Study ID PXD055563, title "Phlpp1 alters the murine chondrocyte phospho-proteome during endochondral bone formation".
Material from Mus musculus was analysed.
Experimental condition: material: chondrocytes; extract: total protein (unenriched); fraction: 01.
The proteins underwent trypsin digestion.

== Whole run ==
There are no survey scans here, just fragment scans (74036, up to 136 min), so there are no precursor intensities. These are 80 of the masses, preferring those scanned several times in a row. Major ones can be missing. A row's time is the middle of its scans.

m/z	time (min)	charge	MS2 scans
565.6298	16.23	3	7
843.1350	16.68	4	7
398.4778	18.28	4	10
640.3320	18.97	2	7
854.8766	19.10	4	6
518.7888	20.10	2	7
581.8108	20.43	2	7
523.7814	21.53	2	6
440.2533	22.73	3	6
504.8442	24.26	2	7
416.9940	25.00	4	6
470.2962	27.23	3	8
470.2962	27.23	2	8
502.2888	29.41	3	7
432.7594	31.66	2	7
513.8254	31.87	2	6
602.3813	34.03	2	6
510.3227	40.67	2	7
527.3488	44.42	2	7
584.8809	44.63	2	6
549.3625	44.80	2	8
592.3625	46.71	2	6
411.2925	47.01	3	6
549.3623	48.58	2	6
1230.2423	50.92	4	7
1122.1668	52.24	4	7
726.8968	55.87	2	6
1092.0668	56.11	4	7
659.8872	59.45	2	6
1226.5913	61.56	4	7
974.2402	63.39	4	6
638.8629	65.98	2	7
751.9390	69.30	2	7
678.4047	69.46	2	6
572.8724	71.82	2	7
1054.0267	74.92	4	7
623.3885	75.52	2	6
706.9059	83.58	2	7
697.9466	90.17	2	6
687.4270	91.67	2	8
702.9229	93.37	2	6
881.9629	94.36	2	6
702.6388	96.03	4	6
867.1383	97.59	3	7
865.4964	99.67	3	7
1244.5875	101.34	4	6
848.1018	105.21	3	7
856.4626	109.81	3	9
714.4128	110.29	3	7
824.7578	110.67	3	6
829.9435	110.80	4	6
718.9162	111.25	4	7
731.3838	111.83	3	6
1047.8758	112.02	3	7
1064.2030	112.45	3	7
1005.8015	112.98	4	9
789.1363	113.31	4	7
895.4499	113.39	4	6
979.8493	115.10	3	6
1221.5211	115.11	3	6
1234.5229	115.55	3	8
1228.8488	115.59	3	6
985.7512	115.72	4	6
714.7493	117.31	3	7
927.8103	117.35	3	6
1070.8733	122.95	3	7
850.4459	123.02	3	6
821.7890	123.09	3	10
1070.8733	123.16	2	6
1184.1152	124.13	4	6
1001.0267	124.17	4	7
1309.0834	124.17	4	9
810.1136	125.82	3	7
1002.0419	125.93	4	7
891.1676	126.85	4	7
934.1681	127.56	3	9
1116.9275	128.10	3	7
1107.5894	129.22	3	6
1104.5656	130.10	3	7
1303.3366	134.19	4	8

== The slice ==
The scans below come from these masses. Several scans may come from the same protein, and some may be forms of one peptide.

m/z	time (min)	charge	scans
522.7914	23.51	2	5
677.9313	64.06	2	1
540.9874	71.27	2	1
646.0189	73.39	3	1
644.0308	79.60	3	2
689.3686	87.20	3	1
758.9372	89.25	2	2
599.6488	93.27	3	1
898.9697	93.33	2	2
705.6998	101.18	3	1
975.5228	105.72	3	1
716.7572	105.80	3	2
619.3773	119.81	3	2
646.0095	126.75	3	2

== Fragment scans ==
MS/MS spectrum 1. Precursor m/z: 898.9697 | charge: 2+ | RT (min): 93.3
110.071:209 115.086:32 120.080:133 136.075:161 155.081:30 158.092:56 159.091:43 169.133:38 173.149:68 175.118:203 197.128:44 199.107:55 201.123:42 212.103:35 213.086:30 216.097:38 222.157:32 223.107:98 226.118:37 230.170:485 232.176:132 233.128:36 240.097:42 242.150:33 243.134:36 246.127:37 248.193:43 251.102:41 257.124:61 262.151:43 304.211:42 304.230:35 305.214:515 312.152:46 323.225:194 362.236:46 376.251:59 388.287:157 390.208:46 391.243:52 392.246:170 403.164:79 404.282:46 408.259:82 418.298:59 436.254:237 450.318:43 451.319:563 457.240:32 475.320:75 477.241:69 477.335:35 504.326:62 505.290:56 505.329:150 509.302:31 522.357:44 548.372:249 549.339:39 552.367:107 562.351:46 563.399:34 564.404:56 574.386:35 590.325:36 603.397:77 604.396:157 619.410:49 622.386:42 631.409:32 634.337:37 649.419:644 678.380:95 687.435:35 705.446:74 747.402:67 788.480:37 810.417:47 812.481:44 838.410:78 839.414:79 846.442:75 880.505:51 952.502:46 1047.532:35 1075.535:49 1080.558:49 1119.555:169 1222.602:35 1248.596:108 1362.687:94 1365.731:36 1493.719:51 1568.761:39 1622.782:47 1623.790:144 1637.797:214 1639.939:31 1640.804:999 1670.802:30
Best candidate: [TMTpro]-MIEC[Carbamidomethyl]IQQLSQSR
Probability: 0.90
Source protein: Deoxynucleoside triphosphate triphosphohydrolase SAMHD1 (Samhd1, Q60710)
Peaks accounted for: y1 at 175.12, y2 at 262.15, y3 at 390.21, y4 at 477.24, y5 at 590.33, y7 at 846.44, y9 at 1119.56, y10 at 1248.60, b1 at 436.25, b2 at 549.34, b3 at 678.38, b4 at 838.41, y1-NH3 at 158.09, a1 at 408.26, a4 at 810.42, intact tag at 305.21, b4 isotope at 839.41

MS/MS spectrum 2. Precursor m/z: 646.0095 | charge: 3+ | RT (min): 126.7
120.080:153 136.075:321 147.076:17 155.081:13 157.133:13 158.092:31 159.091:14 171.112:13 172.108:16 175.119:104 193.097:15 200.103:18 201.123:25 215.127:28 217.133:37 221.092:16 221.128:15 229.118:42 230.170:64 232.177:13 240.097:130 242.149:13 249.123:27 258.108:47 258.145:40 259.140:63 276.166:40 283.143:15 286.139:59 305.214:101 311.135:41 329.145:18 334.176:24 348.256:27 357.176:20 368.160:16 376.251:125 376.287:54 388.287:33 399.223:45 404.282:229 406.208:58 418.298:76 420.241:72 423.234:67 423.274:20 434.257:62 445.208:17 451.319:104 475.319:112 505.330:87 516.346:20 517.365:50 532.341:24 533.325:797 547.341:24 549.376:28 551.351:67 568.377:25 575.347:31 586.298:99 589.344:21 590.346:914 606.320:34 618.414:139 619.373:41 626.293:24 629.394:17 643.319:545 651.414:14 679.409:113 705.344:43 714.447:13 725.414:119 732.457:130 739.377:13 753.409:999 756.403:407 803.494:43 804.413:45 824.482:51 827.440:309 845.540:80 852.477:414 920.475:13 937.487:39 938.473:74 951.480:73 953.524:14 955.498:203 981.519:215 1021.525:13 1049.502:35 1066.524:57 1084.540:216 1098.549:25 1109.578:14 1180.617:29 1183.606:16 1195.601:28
Best candidate: [TMTpro]-AVDYVEQALGYFTR
Probability: 0.99
Source protein: Superkiller complex protein 3 (Skic3, F8VPK0)
Peaks accounted for: y1 at 175.12, y2 at 276.17, y3 at 423.23, y4 at 586.30, y5 at 643.32, y6 at 756.40, y7 at 827.44, y8 at 955.50, y9 at 1084.54, y10 at 1183.61, b1 at 376.25, b2 at 475.32, b3 at 590.35, b4 at 753.41, b5 at 852.48, b6 at 981.52, b7 at 1109.58, b8 at 1180.62, y1-NH3 at 158.09, y2-NH3 at 259.14, y3-NH3 at 406.21, y5-NH3 at 626.29, y6-NH3 at 739.38, y8-H2O at 937.49, y8-NH3 at 938.47, y9-H2O at 1066.52, a1 at 348.26, a4 at 725.41, a5 at 824.48, a6 at 953.52, internal-LG at 171.11, internal-QA-CO at 172.11, internal-GY-CO at 193.10, internal-QA at 200.10, internal-VE-CO at 201.12, internal-GY at 221.09, internal-FT-CO at 221.13, internal-VE at 229.12, internal-EQ-H2O at 240.10, internal-ALG at 242.15, internal-FT at 249.12, internal-EQ at 258.11, internal-EQA-H2O at 311.14, internal-EQA at 329.15, internal-LGY at 334.18, internal-VEQ at 357.18, internal-GYF at 368.16, imm(F) at 120.08, imm(Y) at 136.08, intact tag at 305.21

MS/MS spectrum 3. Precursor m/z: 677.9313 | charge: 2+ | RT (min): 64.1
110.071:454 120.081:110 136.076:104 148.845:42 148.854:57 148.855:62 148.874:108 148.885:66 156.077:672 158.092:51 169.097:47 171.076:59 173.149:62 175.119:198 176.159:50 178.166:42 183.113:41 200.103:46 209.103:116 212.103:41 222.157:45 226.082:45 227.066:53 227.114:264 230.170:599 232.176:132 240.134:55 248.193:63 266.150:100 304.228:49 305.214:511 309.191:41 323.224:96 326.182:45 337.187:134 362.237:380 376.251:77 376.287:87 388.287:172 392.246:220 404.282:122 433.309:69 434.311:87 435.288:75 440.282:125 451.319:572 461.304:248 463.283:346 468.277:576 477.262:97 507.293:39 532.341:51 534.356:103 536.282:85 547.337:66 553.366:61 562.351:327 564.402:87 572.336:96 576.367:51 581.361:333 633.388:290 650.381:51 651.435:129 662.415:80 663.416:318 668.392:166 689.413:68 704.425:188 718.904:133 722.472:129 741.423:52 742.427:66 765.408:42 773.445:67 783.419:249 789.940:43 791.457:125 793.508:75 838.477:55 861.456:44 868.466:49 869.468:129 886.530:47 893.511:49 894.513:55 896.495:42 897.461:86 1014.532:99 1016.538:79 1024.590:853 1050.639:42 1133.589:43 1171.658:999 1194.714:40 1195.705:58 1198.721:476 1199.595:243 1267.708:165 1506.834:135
Best candidate: [TMTpro]-SAVAASLK[TMTpro]
Probability: 0.99
Source protein: Superkiller complex protein 3 (Skic3, F8VPK0)
Peaks accounted for: y1 at 451.32, y2 at 564.40, y3 at 651.44, y4 at 722.47, y5 at 793.51, b1 at 392.25, b2 at 463.28, b3 at 562.35, b4 at 633.39, b5 at 704.43, b6 at 791.46, y1-H2O at 433.31, b6-H2O at 773.45, b7-H2O at 886.53, a2 at 435.29, a3 at 534.36, intact tag at 305.21

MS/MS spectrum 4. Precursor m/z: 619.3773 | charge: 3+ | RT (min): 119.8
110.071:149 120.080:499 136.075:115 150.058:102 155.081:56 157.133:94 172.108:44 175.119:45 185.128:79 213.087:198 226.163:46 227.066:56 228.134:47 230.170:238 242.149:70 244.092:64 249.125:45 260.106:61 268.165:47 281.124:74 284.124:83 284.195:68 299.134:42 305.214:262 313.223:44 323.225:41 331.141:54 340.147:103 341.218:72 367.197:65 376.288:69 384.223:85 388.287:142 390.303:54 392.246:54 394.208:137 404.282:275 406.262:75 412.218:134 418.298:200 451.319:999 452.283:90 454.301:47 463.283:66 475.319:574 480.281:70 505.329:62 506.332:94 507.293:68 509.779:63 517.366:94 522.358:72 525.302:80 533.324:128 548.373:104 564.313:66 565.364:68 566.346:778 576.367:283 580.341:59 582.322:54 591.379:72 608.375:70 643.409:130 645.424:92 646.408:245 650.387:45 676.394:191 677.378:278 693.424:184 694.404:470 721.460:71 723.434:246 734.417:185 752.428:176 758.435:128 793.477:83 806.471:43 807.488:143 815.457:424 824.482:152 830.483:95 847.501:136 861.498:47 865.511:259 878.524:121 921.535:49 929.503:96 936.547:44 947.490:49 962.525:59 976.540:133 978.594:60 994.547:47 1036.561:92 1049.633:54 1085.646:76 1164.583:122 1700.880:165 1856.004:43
Best candidate: SGPGLIGLGIIALQDK[TMTpro]
Probability: 0.99
Source protein: Superkiller complex protein 3 (Skic3, F8VPK0)
Peaks accounted for: y1 at 451.32, y1²⁺ at 226.16, y2 at 566.35, y3 at 694.40, y4 at 807.49, y5 at 878.52, b4 at 299.13, b5 at 412.22, b6 at 525.30, b7 at 582.32, b9 at 752.43, b10 at 865.51, b11 at 978.59, b12 at 1049.63, y3-H2O at 676.39, y3-NH3 at 677.38, y5-NH3 at 861.50, b4-H2O at 281.12, b5-H2O at 394.21, b6-H2O at 507.29, b7-H2O at 564.31, b9-H2O at 734.42, b10-H2O at 847.50, a5 at 384.22, internal-GLG at 228.13, internal-PGL at 268.17, internal-GLI at 284.20, internal-GLIG at 341.22, intact tag at 305.21

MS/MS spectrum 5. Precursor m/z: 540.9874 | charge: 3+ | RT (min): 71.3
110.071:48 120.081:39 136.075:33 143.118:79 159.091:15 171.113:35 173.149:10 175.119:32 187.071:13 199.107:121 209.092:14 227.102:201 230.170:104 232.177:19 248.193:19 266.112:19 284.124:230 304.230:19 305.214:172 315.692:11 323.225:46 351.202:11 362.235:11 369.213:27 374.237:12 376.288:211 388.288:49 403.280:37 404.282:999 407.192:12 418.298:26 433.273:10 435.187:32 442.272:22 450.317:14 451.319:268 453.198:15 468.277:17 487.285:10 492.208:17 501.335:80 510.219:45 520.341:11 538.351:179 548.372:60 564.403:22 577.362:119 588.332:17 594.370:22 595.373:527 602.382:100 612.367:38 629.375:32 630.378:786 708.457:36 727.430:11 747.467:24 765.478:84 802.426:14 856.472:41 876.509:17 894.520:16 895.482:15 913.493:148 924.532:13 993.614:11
Best candidate: [TMTpro]-VPEPEGLGSK[TMTpro]
Probability: 0.99
Source protein: Isoform PLEC-1A of Plectin (Plec, Q9QXS1-3)
Peaks accounted for: y1 at 451.32, y2 at 538.35, y3 at 595.37, y4 at 708.46, y5 at 765.48, y6 at 894.52, b1 at 404.28, b2 at 501.34, b3 at 630.38, b4 at 727.43, b5 at 856.47, b6 at 913.49, y2-H2O at 520.34, y3-H2O at 577.36, y5-H2O at 747.47, y5-H2O²⁺ at 374.24, y6-H2O at 876.51, y7-H2O²⁺ at 487.29, b3-H2O at 612.37, b6-H2O at 895.48, a1 at 376.29, a3 at 602.38, internal-GL-CO at 143.12, internal-GL at 171.11, internal-EG at 187.07, internal-PE-CO at 199.11, internal-PE-H2O at 209.09, internal-PE at 227.10, internal-PEG-H2O at 266.11, internal-PEG at 284.12, internal-PEPE at 453.20, internal-PEPEG at 510.22, intact tag at 305.21

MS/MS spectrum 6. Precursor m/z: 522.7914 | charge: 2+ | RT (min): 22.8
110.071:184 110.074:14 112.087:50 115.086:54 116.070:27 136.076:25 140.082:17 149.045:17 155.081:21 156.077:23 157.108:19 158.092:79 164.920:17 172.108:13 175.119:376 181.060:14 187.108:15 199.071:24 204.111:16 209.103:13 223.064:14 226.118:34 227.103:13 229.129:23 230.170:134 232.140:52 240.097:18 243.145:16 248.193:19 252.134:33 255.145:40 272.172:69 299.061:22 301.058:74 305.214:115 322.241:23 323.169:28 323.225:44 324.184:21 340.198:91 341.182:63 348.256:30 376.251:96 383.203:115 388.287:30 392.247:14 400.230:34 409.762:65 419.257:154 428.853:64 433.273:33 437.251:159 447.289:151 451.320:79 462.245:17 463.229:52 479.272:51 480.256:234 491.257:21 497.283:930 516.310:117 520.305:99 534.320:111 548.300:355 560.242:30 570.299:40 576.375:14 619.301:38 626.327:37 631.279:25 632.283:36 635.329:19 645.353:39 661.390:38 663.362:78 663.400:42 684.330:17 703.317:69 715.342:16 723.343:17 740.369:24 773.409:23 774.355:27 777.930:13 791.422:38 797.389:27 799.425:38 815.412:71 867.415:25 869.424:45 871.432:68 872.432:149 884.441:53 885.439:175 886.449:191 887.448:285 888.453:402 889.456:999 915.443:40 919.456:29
Best candidate: no peptide assigned

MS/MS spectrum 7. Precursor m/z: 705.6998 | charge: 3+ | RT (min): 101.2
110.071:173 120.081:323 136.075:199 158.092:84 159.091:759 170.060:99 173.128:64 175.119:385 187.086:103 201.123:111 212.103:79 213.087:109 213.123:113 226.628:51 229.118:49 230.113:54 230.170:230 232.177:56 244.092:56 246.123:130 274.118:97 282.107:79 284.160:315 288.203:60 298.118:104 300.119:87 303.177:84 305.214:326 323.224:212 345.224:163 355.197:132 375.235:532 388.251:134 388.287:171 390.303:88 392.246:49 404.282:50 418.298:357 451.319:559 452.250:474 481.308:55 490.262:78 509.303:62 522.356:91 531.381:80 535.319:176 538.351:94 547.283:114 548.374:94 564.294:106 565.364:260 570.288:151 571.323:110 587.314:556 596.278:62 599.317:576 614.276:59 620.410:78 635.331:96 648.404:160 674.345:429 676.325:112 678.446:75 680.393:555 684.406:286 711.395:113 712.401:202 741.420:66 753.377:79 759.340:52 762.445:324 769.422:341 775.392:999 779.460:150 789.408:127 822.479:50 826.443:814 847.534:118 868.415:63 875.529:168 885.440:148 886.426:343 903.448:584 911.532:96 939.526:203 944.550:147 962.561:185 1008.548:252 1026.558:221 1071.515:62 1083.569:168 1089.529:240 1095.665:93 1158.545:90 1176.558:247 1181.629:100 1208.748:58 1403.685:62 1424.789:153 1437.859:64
Best candidate: [TMTpro]-M[Oxidation]FIGGLSWQTSPDSLR
Probability: 0.99
Source protein: RNA-binding protein Musashi homolog 2 (Msi2, Q920Q6)
Peaks accounted for: y1 at 175.12, y2 at 288.20, y3 at 375.24, y4 at 490.26, y5 at 587.31, y6 at 674.35, y7 at 775.39, y8 at 903.45, y9 at 1089.53, y10 at 1176.56, y13 at 1403.69, b1 at 452.25, b2 at 599.32, b3 at 712.40, b4 at 769.42, b5 at 826.44, b6 at 939.53, b7 at 1026.56, y1-NH3 at 158.09, y5-NH3 at 570.29, y8-H2O at 885.44, y8-NH3 at 886.43, y9-H2O at 1071.52, y10-H2O at 1158.55, b2-CH4SO at 535.32, b3-CH4SO at 648.40, b5-CH4SO at 762.45, b6-CH4SO at 875.53, b7-CH4SO at 962.56, b7-H2O at 1008.55, a2 at 571.32, a3 at 684.41, a6 at 911.53, internal-LS-CO at 173.13, internal-LS at 201.12, internal-QT-H2O at 212.10, internal-PD at 213.09, internal-QT at 230.11, internal-SW-CO at 246.12, internal-SW at 274.12, internal-SPD-H2O at 282.11, internal-SPD at 300.12, imm(F) at 120.08, imm(W) at 159.09, intact tag at 305.21

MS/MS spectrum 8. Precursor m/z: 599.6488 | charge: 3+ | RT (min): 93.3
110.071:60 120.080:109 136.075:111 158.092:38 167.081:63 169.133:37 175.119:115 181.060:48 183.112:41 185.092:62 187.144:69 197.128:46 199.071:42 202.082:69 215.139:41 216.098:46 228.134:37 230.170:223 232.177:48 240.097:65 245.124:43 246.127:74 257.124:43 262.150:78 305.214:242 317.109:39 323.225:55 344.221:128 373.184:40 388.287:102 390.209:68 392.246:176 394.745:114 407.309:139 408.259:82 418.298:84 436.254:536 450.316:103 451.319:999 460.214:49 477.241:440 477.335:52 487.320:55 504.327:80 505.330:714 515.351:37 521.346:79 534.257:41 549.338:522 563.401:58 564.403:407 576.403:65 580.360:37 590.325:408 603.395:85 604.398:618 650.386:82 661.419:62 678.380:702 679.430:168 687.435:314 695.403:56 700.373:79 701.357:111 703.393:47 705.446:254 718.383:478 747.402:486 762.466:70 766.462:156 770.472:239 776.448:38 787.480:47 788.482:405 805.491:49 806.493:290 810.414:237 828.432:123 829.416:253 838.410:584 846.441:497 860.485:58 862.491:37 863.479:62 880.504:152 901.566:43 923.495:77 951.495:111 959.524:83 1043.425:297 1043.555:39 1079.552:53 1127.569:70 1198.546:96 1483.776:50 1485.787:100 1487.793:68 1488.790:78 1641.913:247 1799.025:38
Same neutral mass as scan 1, at another charge and at about the same time. Recurring here: scan 1's b3, b4, y1, y2, y3, y4, y5 and y7.
Best candidate: [TMTpro]-MIEC[Carbamidomethyl]IQQLSQSR
Probability: 0.99
Source protein: Deoxynucleoside triphosphate triphosphohydrolase SAMHD1 (Samhd1, Q60710)
Peaks accounted for: y1 at 175.12, y2 at 262.15, y3 at 390.21, y4 at 477.24, y5 at 590.33, y6 at 718.38, y7 at 846.44, y8 at 959.52, b1 at 436.25, b2 at 549.34, b3 at 678.38, b4 at 838.41, b5 at 951.50, b6 at 1079.55, y1-NH3 at 158.09, y2-NH3 at 245.12, y3-NH3 at 373.18, y4-NH3 at 460.21, y6-H2O at 700.37, y6-NH3 at 701.36, y7-H2O at 828.43, y7-NH3 at 829.42, a1 at 408.26, a2 at 521.35, a3 at 650.39, a4 at 810.41, a5 at 923.50, intact tag at 305.21

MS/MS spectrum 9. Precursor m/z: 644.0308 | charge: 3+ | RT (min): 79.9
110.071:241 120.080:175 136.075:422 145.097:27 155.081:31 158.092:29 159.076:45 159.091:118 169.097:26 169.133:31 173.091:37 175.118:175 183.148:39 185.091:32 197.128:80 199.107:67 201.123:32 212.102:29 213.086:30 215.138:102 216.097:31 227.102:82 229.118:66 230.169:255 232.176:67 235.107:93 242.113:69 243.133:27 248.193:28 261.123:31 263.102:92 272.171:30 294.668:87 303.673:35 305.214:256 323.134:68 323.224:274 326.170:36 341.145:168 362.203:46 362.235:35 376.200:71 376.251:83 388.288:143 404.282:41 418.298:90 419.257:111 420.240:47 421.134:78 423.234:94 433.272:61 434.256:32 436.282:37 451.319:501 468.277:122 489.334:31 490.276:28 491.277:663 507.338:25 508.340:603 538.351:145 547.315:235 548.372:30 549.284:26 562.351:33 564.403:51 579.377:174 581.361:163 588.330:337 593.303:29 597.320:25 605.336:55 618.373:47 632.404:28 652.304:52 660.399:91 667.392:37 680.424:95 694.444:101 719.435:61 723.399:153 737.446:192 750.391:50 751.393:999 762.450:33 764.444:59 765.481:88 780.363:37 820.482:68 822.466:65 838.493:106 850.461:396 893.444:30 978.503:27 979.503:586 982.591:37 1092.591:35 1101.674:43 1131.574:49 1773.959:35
Best candidate: [TMTpro]-ADPYVEITGTAGK[TMTpro]
Probability: 0.99
Source protein: Deoxynucleoside triphosphate triphosphohydrolase SAMHD1 (Samhd1, Q60710)
Peaks accounted for: y1 at 451.32, y2 at 508.34, y3 at 579.38, y4 at 680.42, y5 at 737.45, y6 at 838.49, b1 at 376.25, b2 at 491.28, b3 at 588.33, b4 at 751.39, b5 at 850.46, b6 at 979.50, b7 at 1092.59, y3-NH3 at 562.35, y5-H2O at 719.44, y6-H2O at 820.48, a4 at 723.40, a5 at 822.47, internal-TA-CO at 145.10, internal-TA-H2O at 155.08, internal-TG at 159.08, internal-TA at 173.09, internal-DP-CO at 185.09, internal-IT-H2O at 197.13, internal-VE-CO at 201.12, internal-DP at 213.09, internal-IT at 215.14, internal-VE at 229.12, internal-EI at 243.13, internal-PY at 261.12, imm(Y) at 136.08, intact tag at 305.21

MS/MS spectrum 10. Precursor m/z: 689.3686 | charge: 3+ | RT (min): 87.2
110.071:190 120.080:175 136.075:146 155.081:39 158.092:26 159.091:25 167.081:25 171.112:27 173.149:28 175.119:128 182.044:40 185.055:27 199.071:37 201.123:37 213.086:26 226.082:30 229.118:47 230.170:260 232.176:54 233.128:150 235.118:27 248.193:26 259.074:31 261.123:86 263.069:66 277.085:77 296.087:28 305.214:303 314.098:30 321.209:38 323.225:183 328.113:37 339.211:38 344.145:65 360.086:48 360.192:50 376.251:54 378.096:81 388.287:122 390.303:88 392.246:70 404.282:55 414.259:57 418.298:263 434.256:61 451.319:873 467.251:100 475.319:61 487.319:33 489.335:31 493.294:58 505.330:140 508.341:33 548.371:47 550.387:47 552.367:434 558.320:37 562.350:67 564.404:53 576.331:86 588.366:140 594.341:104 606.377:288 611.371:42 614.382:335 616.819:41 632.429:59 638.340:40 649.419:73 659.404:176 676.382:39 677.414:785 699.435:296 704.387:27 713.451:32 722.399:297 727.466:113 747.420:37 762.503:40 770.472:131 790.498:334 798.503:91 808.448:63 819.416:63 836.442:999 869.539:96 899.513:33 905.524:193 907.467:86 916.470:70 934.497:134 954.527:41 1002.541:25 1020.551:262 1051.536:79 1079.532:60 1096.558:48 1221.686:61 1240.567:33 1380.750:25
Best candidate: [TMTpro]-ISTAIDDM[Oxidation]EAFTK[TMTpro]
Probability: 0.99
Source protein: Deoxynucleoside triphosphate triphosphohydrolase SAMHD1 (Samhd1, Q60710)
Peaks accounted for: y1 at 451.32, y2 at 552.37, y3 at 699.44, y4 at 770.47, y5 at 899.51, b1 at 418.30, b2 at 505.33, b3 at 606.38, b4 at 677.41, b5 at 790.50, b6 at 905.52, b7 at 1020.55, b2-H2O at 487.32, b3-H2O at 588.37, b4-H2O at 659.40, b7-H2O at 1002.54, a1 at 390.30, a4 at 649.42, a5 at 762.50, internal-ID-CO at 201.12, internal-ID at 229.12, internal-M[Oxidation]E-H2O at 259.07, internal-DM[Oxidation] at 263.07, internal-M[Oxidation]E at 277.09, internal-IDD at 344.15, internal-DDM[Oxidation] at 378.10, imm(F) at 120.08, intact tag at 305.21
Another precursor seems to contribute: [TMTpro]-STTQNPYVAALYK[TMTpro]/3 at m/z 688.73, with b2 at 493.29, b3 at 594.34, y2 at 614.38, b4 at 722.40, y3 at 727.47, y4 at 798.50, b5 at 836.44, y5 at 869.54, b7 at 1096.56

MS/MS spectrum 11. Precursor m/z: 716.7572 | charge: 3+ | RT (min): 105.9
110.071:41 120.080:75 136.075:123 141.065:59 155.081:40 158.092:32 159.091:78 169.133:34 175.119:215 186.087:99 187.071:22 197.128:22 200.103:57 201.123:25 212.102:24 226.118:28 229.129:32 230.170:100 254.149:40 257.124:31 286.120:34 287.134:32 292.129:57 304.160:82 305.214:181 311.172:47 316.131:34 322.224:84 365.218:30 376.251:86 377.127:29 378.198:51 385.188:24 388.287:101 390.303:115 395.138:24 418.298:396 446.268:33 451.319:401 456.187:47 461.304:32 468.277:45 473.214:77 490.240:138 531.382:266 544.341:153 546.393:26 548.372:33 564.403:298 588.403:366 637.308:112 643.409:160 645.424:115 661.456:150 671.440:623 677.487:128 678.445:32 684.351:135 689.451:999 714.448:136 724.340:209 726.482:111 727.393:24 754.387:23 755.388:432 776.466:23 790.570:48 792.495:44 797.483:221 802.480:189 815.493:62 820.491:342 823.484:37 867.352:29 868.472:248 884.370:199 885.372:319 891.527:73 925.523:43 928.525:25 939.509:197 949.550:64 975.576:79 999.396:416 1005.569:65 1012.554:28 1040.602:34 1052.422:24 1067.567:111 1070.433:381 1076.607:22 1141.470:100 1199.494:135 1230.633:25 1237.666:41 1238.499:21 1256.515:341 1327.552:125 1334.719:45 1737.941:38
Best candidate: [TMTpro]-YSEAIAQYQLIIK[TMTpro]
Probability: 0.99
Source protein: Superkiller complex protein 3 (Skic3, F8VPK0)
Peaks accounted for: y1 at 451.32, y2 at 564.40, y3 at 677.49, y4 at 790.57, y11²⁺ at 797.48, b1 at 468.28, b3 at 684.35, b4 at 755.39, b5 at 868.47, b6 at 939.51, b7 at 1067.57, b8 at 1230.63, y2-H2O at 546.39, a4 at 727.39, imm(Y) at 136.08, intact tag at 305.21

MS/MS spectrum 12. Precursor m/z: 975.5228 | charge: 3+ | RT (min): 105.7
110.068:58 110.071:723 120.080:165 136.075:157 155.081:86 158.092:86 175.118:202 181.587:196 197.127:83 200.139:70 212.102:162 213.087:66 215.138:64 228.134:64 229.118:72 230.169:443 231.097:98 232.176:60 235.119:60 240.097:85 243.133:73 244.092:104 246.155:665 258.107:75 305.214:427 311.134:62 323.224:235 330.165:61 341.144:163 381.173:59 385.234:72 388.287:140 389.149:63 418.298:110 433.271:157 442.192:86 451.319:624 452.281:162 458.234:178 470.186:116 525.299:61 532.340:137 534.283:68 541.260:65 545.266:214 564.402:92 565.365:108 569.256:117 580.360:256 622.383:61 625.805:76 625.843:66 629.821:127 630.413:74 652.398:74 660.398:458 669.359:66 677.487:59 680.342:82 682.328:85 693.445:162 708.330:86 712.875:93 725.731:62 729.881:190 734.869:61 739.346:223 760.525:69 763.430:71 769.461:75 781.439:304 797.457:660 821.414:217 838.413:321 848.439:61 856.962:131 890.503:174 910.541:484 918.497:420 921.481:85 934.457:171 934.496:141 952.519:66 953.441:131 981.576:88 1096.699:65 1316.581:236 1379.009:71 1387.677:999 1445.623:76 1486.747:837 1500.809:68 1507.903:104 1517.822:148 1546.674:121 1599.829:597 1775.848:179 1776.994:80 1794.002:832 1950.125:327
Best candidate: [TMTpro]-QVQHLAETGSSMSDLTELLEK[TMTpro]
Probability: 0.99
Source protein: Superkiller complex protein 3 (Skic3, F8VPK0)
Peaks accounted for: y1 at 451.32, y2 at 580.36, y3 at 693.45, b1 at 433.27, b2 at 532.34, b3 at 660.40, b4 at 797.46, b5 at 910.54, b6 at 981.58, b14 at 1775.85, y13-H2O²⁺ at 848.44, b9-H2O²⁺ at 625.84, b10-H2O²⁺ at 669.36, b11-H2O²⁺ at 712.88, a4 at 769.46, internal-DLT at 330.17, imm(H) at 110.07, intact tag at 305.21

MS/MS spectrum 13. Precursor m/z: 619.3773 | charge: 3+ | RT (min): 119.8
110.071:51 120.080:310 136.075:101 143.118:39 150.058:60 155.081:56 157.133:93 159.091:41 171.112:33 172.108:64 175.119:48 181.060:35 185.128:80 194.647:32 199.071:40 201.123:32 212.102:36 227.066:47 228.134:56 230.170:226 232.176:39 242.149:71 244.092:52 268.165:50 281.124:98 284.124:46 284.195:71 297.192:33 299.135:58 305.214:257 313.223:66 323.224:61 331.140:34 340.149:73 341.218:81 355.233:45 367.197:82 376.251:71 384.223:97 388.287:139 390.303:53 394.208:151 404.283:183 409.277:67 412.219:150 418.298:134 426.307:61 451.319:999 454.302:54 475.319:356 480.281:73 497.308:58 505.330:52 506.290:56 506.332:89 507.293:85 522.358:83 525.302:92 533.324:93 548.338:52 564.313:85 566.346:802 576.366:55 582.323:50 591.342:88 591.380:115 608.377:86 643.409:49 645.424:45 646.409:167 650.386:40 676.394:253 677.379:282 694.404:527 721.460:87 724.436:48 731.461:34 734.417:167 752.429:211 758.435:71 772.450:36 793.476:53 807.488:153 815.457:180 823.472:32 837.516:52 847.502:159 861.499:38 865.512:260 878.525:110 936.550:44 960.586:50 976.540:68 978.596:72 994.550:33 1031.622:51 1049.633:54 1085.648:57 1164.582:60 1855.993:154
Same precursor as scan 4 and at about the same time. The peaks in common include scan 4's b10, b11, b12, y1, y2, y3, y4 and y5.
Best candidate: SGPGLIGLGIIALQDK[TMTpro]
Probability: 0.99
Source protein: Superkiller complex protein 3 (Skic3, F8VPK0)
Peaks accounted for: y1 at 451.32, y2 at 566.35, y3 at 694.40, y4 at 807.49, y5 at 878.53, b4 at 299.14, b5 at 412.22, b6 at 525.30, b7 at 582.32, b9 at 752.43, b10 at 865.51, b11 at 978.60, b12 at 1049.63, y2-H2O at 548.34, y3-H2O at 676.39, y3-NH3 at 677.38, y5-NH3 at 861.50, b4-H2O at 281.12, b5-H2O at 394.21, b6-H2O at 507.29, b7-H2O at 564.31, b9-H2O at 734.42, b10-H2O at 847.50, b11-H2O at 960.59, b12-H2O at 1031.62, a5 at 384.22, a6 at 497.31, a9 at 724.44, a10 at 837.52, internal-GL-CO at 143.12, internal-GP at 155.08, internal-IA-CO at 157.13, internal-GL at 171.11, internal-IA at 185.13, internal-GPG at 212.10, internal-GLG at 228.13, internal-LQ at 242.15, internal-QD at 244.09, internal-PGL at 268.17, internal-GLI at 284.20, internal-GLIG at 341.22, internal-GIIA at 355.23, intact tag at 305.21

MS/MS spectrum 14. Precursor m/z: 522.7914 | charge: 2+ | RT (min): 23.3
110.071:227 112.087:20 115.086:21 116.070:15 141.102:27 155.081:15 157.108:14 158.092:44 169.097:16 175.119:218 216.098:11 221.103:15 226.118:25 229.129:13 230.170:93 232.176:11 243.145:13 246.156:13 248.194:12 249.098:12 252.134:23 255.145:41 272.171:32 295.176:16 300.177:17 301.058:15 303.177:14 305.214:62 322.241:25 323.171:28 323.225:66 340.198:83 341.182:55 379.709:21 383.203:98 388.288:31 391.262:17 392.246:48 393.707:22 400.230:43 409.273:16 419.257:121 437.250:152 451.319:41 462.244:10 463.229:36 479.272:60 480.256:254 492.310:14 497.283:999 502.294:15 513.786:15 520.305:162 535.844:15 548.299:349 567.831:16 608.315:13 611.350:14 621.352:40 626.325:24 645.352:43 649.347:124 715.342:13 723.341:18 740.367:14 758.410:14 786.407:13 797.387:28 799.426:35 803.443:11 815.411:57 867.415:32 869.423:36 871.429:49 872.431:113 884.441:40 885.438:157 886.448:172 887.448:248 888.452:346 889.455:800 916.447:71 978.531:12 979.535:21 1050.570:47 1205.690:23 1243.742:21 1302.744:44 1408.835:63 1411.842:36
Best candidate: [TMTpro]-DGAPPQR
Probability: 0.30
Also possible: something else, probability 0.70
Source protein: Uncharacterized protein (Arhgap35, Q8CCL8), if the peptide is right
Peaks accounted for: y1 at 175.12, y2 at 303.18, y3 at 400.23, y4 at 497.28, b3 at 548.30, b4 at 645.35, y1-H2O at 157.11, y1-NH3 at 158.09, y3-NH3 at 383.20, y4-H2O at 479.27, y4-NH3 at 480.26, y6-NH3 at 608.32, a1 at 392.25, a3 at 520.31, precursor-H2O²⁺ at 513.79, internal-GAP at 226.12, internal-PPQ at 323.17, imm(R-NH3) at 112.09, intact tag at 305.21

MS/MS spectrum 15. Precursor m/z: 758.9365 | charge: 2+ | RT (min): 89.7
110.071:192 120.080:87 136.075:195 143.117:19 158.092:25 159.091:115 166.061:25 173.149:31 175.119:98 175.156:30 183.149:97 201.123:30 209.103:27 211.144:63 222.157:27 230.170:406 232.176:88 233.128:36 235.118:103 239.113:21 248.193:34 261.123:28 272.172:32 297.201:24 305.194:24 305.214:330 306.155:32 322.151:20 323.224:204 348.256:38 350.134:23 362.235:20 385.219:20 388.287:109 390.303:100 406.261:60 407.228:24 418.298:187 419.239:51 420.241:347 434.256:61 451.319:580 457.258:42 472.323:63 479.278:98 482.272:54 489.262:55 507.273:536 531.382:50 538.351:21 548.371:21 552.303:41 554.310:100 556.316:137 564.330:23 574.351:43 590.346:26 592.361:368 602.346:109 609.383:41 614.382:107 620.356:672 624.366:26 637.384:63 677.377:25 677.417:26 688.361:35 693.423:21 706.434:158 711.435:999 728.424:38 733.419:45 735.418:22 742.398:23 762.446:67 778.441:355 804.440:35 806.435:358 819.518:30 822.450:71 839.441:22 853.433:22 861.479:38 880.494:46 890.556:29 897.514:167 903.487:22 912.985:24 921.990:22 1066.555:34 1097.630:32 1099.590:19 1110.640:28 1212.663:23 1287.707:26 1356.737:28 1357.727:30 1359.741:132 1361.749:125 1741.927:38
Best candidate: [TMTpro]-DSLWPYK[TMTpro]
Probability: 0.99
Source protein: Deoxynucleoside triphosphate triphosphohydrolase SAMHD1 (Samhd1, Q60710)
Peaks accounted for: y1 at 451.32, y2 at 614.38, y3 at 711.44, y4 at 897.51, y6 at 1097.63, b1 at 420.24, b2 at 507.27, b3 at 620.36, b4 at 806.44, b5 at 903.49, b6 at 1066.56, y3-H2O at 693.42, y4-NH3 at 880.49, b2-H2O at 489.26, b3-H2O at 602.35, a2 at 479.28, a3 at 592.36, a4 at 778.44, internal-SL at 201.12, internal-PY-CO at 233.13, internal-PY at 261.12, imm(Y) at 136.08, imm(W) at 159.09, intact tag at 305.21

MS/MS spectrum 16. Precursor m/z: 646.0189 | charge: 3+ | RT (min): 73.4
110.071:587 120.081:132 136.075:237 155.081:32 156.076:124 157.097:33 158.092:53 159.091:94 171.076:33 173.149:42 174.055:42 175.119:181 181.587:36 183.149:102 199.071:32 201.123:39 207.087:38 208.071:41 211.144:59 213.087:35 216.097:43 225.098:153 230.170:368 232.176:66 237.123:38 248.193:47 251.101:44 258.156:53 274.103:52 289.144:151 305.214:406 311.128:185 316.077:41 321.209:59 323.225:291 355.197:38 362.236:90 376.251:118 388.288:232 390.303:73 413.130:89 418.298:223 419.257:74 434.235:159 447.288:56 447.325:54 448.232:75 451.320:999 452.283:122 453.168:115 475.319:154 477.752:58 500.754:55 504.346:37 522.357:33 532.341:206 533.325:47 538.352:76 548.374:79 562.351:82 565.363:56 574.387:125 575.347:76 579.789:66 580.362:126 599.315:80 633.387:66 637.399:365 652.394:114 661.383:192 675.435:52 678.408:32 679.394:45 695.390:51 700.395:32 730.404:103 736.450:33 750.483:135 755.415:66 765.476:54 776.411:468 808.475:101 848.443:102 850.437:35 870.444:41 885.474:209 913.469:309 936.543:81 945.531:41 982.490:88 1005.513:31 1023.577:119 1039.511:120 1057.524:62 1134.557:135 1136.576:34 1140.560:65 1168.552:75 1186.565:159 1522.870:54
Best candidate: [TMTpro]-LNEN[Deamidated]HSGELWK[TMTpro]
Probability: 0.99
Source protein: Scaffold protein ILK (Ilk, O55222)
Peaks accounted for: y1 at 451.32, y2 at 637.40, y3 at 750.48, y5 at 936.54, y6 at 1023.58, b1 at 418.30, b2 at 532.34, b3 at 661.38, b4 at 776.41, b5 at 913.47, b6²⁺ at 500.75, b7 at 1057.52, b8 at 1186.57, b5-H2O²⁺ at 448.23, b6-H2O at 982.49, b7-H2O at 1039.51, b8-H2O at 1168.55, a1 at 390.30, a2 at 504.35, a3 at 633.39, a5 at 885.47, internal-SGE at 274.10, imm(H) at 110.07, imm(W) at 159.09, intact tag at 305.21

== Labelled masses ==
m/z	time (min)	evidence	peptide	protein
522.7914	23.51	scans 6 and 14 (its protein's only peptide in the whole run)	[TMTpro]-DGAPPQR (only a guess)	Arhgap35, if the peptide is right (rests on one peptide)
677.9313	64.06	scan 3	[TMTpro]-SAVAASLK[TMTpro]	Skic3
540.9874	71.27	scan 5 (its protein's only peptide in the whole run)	[TMTpro]-VPEPEGLGSK[TMTpro]	Plec (rests on one peptide)
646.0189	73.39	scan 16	[TMTpro]-LNEN[Deamidated]HSGELWK[TMTpro]	Ilk
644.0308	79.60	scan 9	[TMTpro]-ADPYVEITGTAGK[TMTpro]	Samhd1
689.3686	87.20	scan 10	[TMTpro]-ISTAIDDM[Oxidation]EAFTK[TMTpro]	Samhd1
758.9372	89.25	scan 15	[TMTpro]-DSLWPYK[TMTpro]	Samhd1
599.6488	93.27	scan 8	[TMTpro]-MIEC[Carbamidomethyl]IQQLSQSR	Samhd1
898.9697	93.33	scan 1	[TMTpro]-MIEC[Carbamidomethyl]IQQLSQSR	Samhd1
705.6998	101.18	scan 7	[TMTpro]-M[Oxidation]FIGGLSWQTSPDSLR	Msi2
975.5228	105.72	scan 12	[TMTpro]-QVQHLAETGSSMSDLTELLEK[TMTpro]	Skic3
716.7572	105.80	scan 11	[TMTpro]-YSEAIAQYQLIIK[TMTpro]	Skic3
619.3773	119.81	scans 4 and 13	SGPGLIGLGIIALQDK[TMTpro]	Skic3
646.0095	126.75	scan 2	[TMTpro]-AVDYVEQALGYFTR	Skic3

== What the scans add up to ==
- Scans 1, 8, 9, 10 and 15: 4 peptides of Deoxynucleoside triphosphate triphosphohydrolase SAMHD1 (Samhd1, Q60710). These scans cover residues 132-143, 314-320, 436-448 and 452-464 of its 658 residues.
- Scans 2, 3, 4, 11, 12 and 13: 5 peptides of Superkiller complex protein 3 (Skic3, F8VPK0). These scans cover residues 271-286, 648-660, 692-705, 789-809 and 1304-1311 of its 1563 residues.